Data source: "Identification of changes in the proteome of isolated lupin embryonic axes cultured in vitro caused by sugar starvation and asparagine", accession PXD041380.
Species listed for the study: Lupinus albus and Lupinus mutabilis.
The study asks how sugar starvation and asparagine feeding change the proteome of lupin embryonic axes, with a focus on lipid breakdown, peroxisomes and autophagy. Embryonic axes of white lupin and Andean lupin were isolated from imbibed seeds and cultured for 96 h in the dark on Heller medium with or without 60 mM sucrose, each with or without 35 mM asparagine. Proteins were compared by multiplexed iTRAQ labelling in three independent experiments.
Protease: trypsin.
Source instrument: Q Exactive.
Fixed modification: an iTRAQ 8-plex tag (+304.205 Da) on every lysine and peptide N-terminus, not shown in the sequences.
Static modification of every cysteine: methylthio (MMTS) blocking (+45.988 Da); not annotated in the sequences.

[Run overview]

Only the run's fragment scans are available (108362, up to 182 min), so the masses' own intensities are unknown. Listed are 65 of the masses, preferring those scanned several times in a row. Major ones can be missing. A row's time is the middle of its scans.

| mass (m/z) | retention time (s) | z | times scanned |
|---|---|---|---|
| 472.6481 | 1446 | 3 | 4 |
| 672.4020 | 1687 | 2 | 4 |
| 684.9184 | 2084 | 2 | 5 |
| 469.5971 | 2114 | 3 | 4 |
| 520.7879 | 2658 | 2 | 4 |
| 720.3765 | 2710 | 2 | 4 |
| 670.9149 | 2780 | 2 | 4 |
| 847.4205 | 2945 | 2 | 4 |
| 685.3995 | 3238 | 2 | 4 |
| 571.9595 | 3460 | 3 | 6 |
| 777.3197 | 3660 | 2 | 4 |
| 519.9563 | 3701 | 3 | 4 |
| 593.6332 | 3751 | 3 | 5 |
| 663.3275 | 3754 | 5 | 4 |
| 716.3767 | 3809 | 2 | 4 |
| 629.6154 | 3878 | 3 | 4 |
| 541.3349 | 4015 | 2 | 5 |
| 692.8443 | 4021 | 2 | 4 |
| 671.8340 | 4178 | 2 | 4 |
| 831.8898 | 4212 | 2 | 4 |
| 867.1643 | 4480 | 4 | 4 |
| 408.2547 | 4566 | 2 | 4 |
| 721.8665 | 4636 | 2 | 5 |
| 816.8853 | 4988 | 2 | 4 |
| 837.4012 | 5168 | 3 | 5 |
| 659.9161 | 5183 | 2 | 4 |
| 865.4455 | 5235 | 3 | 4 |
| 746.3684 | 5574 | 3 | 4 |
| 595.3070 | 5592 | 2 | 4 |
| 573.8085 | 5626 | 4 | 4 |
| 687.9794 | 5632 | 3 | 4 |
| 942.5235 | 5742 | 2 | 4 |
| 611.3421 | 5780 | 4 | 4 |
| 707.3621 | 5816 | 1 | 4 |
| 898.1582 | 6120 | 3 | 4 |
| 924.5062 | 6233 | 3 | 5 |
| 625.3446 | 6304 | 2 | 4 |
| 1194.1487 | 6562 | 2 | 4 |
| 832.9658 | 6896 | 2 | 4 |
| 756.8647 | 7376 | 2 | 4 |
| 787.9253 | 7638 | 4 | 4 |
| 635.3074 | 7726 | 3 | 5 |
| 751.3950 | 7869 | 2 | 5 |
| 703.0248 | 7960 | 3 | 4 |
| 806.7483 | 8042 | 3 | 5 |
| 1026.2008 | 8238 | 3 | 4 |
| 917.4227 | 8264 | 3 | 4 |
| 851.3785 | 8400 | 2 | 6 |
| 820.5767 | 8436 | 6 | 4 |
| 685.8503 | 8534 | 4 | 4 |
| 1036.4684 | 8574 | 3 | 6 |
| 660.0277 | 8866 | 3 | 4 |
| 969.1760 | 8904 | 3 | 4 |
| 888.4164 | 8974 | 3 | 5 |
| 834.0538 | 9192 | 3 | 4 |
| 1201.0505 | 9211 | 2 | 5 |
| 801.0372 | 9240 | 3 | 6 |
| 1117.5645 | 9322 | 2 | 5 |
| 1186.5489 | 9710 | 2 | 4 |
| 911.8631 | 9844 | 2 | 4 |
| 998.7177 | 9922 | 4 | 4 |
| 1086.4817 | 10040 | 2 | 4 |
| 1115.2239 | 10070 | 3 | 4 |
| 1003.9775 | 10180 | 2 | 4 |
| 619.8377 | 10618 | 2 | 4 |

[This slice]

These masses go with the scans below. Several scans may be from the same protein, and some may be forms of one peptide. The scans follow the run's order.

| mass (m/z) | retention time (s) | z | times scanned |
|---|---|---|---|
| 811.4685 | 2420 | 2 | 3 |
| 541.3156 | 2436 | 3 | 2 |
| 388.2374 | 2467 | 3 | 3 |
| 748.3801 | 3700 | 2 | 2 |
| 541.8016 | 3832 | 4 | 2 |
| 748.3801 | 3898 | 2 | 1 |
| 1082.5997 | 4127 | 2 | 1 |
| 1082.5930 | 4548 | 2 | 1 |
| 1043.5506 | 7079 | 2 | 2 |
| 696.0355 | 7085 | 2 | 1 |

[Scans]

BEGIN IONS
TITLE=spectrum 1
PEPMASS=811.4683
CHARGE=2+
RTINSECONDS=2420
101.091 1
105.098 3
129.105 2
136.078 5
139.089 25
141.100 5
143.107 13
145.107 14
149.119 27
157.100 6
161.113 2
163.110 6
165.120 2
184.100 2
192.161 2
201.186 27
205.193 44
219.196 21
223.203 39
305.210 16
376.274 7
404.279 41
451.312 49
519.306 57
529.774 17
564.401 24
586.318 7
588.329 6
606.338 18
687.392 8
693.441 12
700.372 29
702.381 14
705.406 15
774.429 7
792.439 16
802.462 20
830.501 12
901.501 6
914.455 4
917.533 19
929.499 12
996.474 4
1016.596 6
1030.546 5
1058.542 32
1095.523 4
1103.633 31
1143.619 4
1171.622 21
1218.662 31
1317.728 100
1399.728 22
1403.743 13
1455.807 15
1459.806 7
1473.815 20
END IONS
Plausible peptides:
1) VDSVSHEIK, near certain, 99%
Peak annotations:
451.312 y1
564.401 y2
693.441 y3
830.501 y4
917.533 y5
1016.596 y6
1103.633 y7
1218.662 y8
404.279 b1
519.306 b2
606.338 b3
705.406 b4
792.439 b5
929.499 b6
1058.542 b7
529.774 b7++
1171.622 b8
586.318 b8++
588.329 b3-H2O
687.392 b4-H2O
774.429 b5-H2O
901.501 a6
1030.546 a7
802.462 p-H2O++
305.210 intact tag

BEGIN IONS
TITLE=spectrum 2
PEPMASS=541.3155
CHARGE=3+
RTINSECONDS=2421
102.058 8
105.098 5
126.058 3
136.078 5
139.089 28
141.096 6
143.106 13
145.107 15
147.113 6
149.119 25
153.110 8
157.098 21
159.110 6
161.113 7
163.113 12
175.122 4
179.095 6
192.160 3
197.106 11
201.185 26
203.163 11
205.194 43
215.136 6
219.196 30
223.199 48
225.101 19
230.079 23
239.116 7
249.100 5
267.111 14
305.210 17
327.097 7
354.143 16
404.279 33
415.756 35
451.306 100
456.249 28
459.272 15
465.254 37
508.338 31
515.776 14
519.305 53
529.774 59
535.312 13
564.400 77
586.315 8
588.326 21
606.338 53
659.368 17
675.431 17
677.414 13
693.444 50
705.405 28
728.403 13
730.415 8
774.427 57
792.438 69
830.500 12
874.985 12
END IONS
Same neutral mass as scan 1, in a different charge state and at about the same time. The peaks in common include scan 1's b3, b4, b5, b7++, b8++, y2, y3 and y4.
Plausible peptides:
1) VDSVSHEIK, near certain, 99%
Peak annotations:
564.400 y2
693.444 y3
830.500 y4
415.756 y4++
459.272 y5++
404.279 b1
519.305 b2
606.338 b3
705.405 b4
792.438 b5
465.254 b6++
529.774 b7++
586.315 b8++
675.431 y3-H2O
588.326 b3-H2O
774.427 b5-H2O
456.249 b6-H2O++
677.414 a4
535.312 p-H2O+++
305.210 intact tag

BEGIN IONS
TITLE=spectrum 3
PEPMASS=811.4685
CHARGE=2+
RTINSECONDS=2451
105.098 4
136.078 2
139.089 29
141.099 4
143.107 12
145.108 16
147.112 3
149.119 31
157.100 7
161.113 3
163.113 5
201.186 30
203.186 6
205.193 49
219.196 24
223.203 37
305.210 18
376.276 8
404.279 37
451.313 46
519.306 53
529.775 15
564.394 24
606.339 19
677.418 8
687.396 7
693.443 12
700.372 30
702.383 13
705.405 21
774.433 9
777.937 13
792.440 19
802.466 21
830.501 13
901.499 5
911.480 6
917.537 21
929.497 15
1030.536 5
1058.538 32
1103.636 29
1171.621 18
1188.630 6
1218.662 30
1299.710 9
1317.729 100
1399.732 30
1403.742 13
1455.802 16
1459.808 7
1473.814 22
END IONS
The same precursor as scan 1. Shared peaks include that scan's b8, y1, y2, y3, y4, y5, y7 and y8.
Plausible peptides:
1) VDSVSHEIK, near certain, 99%
Peak annotations:
451.313 y1
564.394 y2
693.443 y3
830.501 y4
917.537 y5
1103.636 y7
1218.662 y8
404.279 b1
519.306 b2
606.339 b3
705.405 b4
792.440 b5
929.497 b6
1058.538 b7
529.775 b7++
1171.621 b8
687.396 b4-H2O
774.433 b5-H2O
911.480 b6-H2O
901.499 a6
802.466 p-H2O++
305.210 intact tag

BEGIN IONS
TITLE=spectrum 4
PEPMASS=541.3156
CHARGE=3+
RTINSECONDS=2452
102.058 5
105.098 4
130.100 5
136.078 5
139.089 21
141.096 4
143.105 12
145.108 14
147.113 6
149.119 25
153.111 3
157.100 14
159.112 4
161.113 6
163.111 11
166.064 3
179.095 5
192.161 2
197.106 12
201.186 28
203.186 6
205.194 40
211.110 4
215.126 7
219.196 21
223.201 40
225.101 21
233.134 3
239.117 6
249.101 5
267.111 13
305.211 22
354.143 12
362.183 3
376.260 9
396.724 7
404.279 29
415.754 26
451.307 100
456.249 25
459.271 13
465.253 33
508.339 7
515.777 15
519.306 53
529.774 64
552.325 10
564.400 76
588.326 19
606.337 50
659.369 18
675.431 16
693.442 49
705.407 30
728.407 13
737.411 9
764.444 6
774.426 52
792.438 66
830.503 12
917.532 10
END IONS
Same precursor as scan 2. Shared peaks include scan 2's b5, b6++, b7++, y2, y3, y4, y4++ and y5++.
Plausible peptides:
1) VDSVSHEIK, near certain, 99%
Peak annotations:
564.400 y2
693.442 y3
830.503 y4
415.754 y4++
917.532 y5
459.271 y5++
552.325 y7++
404.279 b1
519.306 b2
606.337 b3
705.407 b4
792.438 b5
465.253 b6++
529.774 b7++
675.431 y3-H2O
588.326 b3-H2O
774.426 b5-H2O
456.249 b6-H2O++
764.444 a5
305.211 intact tag

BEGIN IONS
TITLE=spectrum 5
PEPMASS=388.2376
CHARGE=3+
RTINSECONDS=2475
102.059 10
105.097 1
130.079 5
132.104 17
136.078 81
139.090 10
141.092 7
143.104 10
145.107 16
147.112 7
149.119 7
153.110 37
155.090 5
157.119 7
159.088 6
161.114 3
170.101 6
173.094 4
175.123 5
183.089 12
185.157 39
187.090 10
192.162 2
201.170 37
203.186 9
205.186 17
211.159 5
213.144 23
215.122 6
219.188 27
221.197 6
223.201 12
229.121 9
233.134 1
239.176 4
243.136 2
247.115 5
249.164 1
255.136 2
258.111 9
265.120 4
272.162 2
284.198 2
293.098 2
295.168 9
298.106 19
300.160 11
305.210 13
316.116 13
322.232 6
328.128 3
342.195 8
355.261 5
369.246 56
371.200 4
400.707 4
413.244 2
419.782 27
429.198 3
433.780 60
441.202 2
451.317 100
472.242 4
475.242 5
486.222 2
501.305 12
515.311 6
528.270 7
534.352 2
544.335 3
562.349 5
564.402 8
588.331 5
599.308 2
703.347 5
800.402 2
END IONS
Plausible peptides: unknown

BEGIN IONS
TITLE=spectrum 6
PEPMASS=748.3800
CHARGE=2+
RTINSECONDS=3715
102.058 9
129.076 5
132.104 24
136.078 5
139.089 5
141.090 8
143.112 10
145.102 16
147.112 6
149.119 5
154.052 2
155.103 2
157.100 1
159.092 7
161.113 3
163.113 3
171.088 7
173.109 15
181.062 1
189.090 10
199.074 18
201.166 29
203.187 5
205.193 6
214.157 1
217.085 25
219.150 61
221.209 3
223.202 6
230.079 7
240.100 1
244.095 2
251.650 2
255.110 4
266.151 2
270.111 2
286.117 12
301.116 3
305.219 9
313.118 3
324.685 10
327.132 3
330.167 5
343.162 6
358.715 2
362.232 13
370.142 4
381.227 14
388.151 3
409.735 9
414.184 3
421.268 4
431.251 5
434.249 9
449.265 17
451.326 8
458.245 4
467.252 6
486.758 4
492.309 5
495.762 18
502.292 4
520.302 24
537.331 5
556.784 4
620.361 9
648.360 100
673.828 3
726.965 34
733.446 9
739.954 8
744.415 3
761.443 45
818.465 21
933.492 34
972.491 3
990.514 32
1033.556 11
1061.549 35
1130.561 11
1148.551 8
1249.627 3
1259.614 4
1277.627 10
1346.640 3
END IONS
Plausible peptides:
1) GSAQLGDGASESL, near certain, 99%
Peak annotations:
362.232 b1
449.265 b2
520.302 b3
648.360 b4
761.443 b5
818.465 b6
933.492 b7
990.514 b8
1061.549 b9
1277.627 b11
330.167 y3-H2O
431.251 b2-H2O
502.292 b3-H2O
744.415 b5-NH3
1130.561 b10-H2O
1259.614 b11-H2O
1346.640 b12-H2O
421.268 a2
492.309 a3
620.361 a4
733.446 a5
1033.556 a9
1249.627 a11
343.162 internal LGDG

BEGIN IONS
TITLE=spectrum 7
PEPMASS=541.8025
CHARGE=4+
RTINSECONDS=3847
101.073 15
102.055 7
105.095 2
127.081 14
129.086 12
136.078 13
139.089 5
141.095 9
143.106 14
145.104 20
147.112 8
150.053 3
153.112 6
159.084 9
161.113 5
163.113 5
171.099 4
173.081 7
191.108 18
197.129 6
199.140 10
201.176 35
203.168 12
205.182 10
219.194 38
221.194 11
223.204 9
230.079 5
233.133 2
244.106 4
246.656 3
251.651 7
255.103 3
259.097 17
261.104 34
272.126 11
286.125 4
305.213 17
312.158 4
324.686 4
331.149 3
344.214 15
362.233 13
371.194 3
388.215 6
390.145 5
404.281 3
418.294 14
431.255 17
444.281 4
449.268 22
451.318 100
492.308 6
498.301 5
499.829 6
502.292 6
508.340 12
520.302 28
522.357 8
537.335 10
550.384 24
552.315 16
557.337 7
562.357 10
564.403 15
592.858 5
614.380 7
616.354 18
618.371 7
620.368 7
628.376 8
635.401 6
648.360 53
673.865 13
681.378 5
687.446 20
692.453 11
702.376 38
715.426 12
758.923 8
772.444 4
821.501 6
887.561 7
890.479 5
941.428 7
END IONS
Against scan 6, the neutral mass is about 668.44 Da heavier. The peaks in common include scan 6's b1, b2, b3 and b4.
Plausible peptides:
1) GSAQLGDGASESLHVK, near certain, 99%
Peak annotations:
451.318 y1
550.384 y2
687.446 y3
887.561 y5
444.281 y5++
552.315 y7++
616.354 y9++
673.865 y10++
702.376 y11++
758.923 y12++
362.233 b1
449.268 b2
520.302 b3
648.360 b4
431.255 b2-H2O
502.292 b3-H2O
492.308 a3
620.368 a4
102.055 imm E
305.213 intact tag

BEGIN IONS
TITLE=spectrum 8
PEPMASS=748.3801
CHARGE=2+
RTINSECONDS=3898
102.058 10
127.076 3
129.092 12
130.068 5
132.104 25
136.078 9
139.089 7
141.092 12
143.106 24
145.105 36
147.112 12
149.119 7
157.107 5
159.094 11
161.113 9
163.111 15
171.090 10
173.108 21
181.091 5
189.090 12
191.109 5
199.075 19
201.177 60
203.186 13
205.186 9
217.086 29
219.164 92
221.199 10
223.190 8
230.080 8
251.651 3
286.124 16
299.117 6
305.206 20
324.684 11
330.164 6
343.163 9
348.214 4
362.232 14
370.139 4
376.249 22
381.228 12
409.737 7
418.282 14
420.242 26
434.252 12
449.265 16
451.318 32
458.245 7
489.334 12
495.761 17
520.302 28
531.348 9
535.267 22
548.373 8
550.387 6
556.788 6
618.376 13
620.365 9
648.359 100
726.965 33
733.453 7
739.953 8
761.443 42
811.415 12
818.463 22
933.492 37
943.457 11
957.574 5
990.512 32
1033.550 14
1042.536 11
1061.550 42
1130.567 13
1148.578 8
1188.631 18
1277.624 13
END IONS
Same precursor as scan 6, but 3 min later. Shared peaks include scan 6's b3, b4, b5, b6, b7, b8, b9 and b11.
Plausible peptides:
1) GSAQLGDGASESL, near certain, 99%
Peak annotations:
362.232 b1
449.265 b2
520.302 b3
648.359 b4
761.443 b5
818.463 b6
933.492 b7
990.512 b8
1061.550 b9
1148.578 b10
1277.624 b11
330.164 y3-H2O
1130.567 b10-H2O
620.365 a4
733.453 a5
1033.550 a9

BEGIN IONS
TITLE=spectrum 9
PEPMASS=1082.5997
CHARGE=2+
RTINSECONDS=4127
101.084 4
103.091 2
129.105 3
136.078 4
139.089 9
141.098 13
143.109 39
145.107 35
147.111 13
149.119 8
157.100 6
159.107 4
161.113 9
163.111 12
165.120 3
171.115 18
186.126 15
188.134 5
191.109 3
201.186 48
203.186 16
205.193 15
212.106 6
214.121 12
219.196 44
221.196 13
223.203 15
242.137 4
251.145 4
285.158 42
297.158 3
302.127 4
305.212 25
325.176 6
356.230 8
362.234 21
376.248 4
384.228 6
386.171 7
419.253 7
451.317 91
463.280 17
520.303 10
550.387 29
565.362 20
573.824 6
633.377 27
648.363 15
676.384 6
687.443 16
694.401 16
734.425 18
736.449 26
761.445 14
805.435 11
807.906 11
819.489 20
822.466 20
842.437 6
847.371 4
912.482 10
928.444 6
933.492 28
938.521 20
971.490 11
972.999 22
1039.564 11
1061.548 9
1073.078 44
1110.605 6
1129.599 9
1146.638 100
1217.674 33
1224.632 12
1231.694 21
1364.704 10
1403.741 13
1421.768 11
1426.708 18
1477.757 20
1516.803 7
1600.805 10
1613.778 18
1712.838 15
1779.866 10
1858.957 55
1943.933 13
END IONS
The same neutral mass as scan 7, in a different charge state, but 5 min later. Shared peaks include that scan's b1, b3, b4, y1, y2 and y3.
Plausible peptides:
1) GSAQLGDGASESLHVK, near certain, 99%
Peak annotations:
451.317 y1
550.387 y2
687.443 y3
1231.694 y9
1403.741 y11
362.234 b1
520.303 b3
648.363 b4
761.445 b5
933.492 b7
1061.548 b9
807.906 b14++
305.212 intact tag
Probably mixed in: GTVATGFTANSDGEVK, 2+, precursor 1081.58. Ions: b2 463.280, y4 736.449, b7 938.521, b8 1039.564, b9 1110.605, y9 1224.632, b12 1426.708, y13 1600.805

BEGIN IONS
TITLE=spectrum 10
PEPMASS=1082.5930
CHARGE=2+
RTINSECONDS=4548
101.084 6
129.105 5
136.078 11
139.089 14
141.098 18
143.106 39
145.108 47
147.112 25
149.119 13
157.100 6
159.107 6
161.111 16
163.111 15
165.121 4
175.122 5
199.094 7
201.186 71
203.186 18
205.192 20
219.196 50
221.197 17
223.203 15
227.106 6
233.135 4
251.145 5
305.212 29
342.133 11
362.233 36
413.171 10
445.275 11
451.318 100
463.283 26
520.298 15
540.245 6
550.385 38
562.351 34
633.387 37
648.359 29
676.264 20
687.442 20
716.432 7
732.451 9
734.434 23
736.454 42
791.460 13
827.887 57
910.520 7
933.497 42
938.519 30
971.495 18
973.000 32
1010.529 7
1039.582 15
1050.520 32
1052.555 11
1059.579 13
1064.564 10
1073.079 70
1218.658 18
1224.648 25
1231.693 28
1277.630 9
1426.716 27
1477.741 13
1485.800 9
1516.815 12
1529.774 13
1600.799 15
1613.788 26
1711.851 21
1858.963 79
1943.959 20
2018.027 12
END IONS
The same neutral mass as scan 7, in a different charge state, but 12 min later. The peaks in common include that scan's b1, b3, b4, y1, y2 and y3.
Plausible peptides:
1) GSAQLGDGASESLHVK, near certain, 99%
Peak annotations:
451.318 y1
550.385 y2
687.442 y3
1231.693 y9
1516.815 y12
362.233 b1
520.298 b3
648.359 b4
933.497 b7
1277.630 b11
1477.741 b13
305.212 intact tag
Probably mixed in: GTVATGFTANSDGEVK, 2+, precursor 1081.59. Ions: b2 463.283, b3 562.351, b4 633.387, b5 734.434, y4 736.454, b6 791.460, b7 938.519, y7 1052.555, b10 1224.648, b12 1426.716, y12 1529.774, y13 1600.799, b15 1711.851

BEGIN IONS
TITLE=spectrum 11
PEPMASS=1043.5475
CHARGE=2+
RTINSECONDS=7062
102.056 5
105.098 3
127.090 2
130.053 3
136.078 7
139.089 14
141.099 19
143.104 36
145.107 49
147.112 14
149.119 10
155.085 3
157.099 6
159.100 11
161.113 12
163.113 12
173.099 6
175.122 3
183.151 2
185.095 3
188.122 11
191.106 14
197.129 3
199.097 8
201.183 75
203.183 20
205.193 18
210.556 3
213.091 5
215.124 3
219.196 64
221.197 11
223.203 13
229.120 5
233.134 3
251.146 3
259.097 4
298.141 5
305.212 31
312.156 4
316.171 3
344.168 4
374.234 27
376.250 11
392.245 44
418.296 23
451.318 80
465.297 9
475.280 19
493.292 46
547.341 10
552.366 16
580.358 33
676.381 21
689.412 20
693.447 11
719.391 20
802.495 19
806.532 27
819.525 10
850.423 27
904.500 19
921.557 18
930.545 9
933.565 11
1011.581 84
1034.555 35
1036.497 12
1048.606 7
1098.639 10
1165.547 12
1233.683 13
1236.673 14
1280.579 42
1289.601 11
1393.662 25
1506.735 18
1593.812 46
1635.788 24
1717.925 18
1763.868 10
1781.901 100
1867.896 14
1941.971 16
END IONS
Plausible peptides:
1) STPEMWEDLIEK, near certain, 99%
Peak annotations:
451.318 y1
580.358 y2
693.447 y3
806.532 y4
921.557 y5
1236.673 y7
1593.812 y10
392.245 b1
493.292 b2
719.391 b4
850.423 b5
1036.497 b6
1165.547 b7
1280.579 b8
1393.662 b9
1506.735 b10
1635.788 b11
475.280 b2-H2O
465.297 a2
1034.555 p-H2O++
102.056 imm E
305.212 intact tag

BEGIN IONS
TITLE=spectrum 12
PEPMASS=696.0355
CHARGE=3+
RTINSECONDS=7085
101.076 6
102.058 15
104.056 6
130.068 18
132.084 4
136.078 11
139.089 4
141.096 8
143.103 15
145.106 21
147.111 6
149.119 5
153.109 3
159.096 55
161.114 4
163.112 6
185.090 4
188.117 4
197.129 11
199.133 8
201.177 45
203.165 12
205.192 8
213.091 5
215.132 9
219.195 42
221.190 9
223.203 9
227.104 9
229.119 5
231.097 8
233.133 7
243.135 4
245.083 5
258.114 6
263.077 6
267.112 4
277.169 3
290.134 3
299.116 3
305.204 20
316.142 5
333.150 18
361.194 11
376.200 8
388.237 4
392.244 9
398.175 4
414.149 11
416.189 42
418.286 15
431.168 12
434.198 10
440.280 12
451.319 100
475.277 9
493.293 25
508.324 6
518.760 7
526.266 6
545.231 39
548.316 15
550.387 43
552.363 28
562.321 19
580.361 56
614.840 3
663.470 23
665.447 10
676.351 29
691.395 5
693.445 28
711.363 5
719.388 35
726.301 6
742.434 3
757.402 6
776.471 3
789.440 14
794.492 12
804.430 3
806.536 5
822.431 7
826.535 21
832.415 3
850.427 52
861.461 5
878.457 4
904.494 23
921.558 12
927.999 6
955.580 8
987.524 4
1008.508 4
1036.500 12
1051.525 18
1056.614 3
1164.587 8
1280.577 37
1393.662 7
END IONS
Same neutral mass as scan 11, in a different charge state and at about the same time. Recurring here: that scan's b6, b8, b9, y1, y2, y3, y4 and y5.
Plausible peptides:
1) STPEMWEDLIEK, near certain, 99%
Peak annotations:
451.319 y1
580.361 y2
693.445 y3
806.536 y4
921.558 y5
392.244 b1
493.293 b2
719.388 b4
850.427 b5
1036.500 b6
1280.577 b8
1393.662 b9
475.277 b2-H2O
832.415 b5-H2O
691.395 a4
822.431 a5
1008.508 a6

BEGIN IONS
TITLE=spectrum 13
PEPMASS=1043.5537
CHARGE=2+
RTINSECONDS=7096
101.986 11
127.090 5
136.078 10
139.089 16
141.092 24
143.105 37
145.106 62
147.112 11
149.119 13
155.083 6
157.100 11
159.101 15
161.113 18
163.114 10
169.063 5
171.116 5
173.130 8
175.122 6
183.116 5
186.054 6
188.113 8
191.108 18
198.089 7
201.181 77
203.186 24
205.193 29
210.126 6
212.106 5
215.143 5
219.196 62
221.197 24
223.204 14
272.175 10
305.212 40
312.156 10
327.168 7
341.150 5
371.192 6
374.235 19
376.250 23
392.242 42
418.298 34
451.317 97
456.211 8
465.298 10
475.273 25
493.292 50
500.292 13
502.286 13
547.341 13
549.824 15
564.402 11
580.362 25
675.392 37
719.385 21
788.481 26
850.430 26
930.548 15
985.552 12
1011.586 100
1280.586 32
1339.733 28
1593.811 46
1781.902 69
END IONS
The same neutral mass as scan 12, in a different charge state and at about the same time. Recurring here: scan 12's b1, b2, b4, b5, b8, y1 and y2.
Plausible peptides:
1) STPEMWEDLIEK, near certain, 99%
Peak annotations:
451.317 y1
580.362 y2
1593.811 y10
392.242 b1
493.292 b2
719.385 b4
850.430 b5
1280.586 b8
475.273 b2-H2O
465.298 a2
305.212 intact tag

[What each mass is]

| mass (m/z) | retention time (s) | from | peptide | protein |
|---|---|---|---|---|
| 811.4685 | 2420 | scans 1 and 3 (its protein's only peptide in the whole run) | VDSVSHEIK | Putative START-like domain, Bet v I type allergen (A0A6A4NRQ8) (rests on one peptide) |
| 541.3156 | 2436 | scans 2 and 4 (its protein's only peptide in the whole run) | VDSVSHEIK | Putative START-like domain, Bet v I type allergen (A0A6A4NRQ8) (rests on one peptide) |
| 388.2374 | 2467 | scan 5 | unknown | - |
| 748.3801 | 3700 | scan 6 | GSAQLGDGASESL | Fructose-bisphosphate aldolase (A0A6A4PAK5) |
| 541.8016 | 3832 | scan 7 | GSAQLGDGASESLHVK | Fructose-bisphosphate aldolase (A0A6A4PAK5) |
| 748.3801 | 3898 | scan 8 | GSAQLGDGASESL | Fructose-bisphosphate aldolase (A0A6A4PAK5) |
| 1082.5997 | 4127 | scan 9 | GSAQLGDGASESLHVK | Fructose-bisphosphate aldolase (A0A6A4PAK5) |
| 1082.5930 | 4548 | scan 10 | GSAQLGDGASESLHVK | Fructose-bisphosphate aldolase (A0A6A4PAK5) |
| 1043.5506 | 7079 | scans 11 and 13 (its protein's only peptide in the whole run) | STPEMWEDLIEK | Beta-galactosidase (A0A6A4PCC4) (rests on one peptide) |
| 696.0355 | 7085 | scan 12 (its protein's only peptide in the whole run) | STPEMWEDLIEK | Beta-galactosidase (A0A6A4PCC4) (rests on one peptide) |

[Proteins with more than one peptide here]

- Scans 6, 7, 8, 9 and 10: 2 peptides of Fructose-bisphosphate aldolase (Lalb_Chr17g0344841, A0A6A4PAK5, Lupinus albus). These scans cover residues 339-354 of its 358 residues.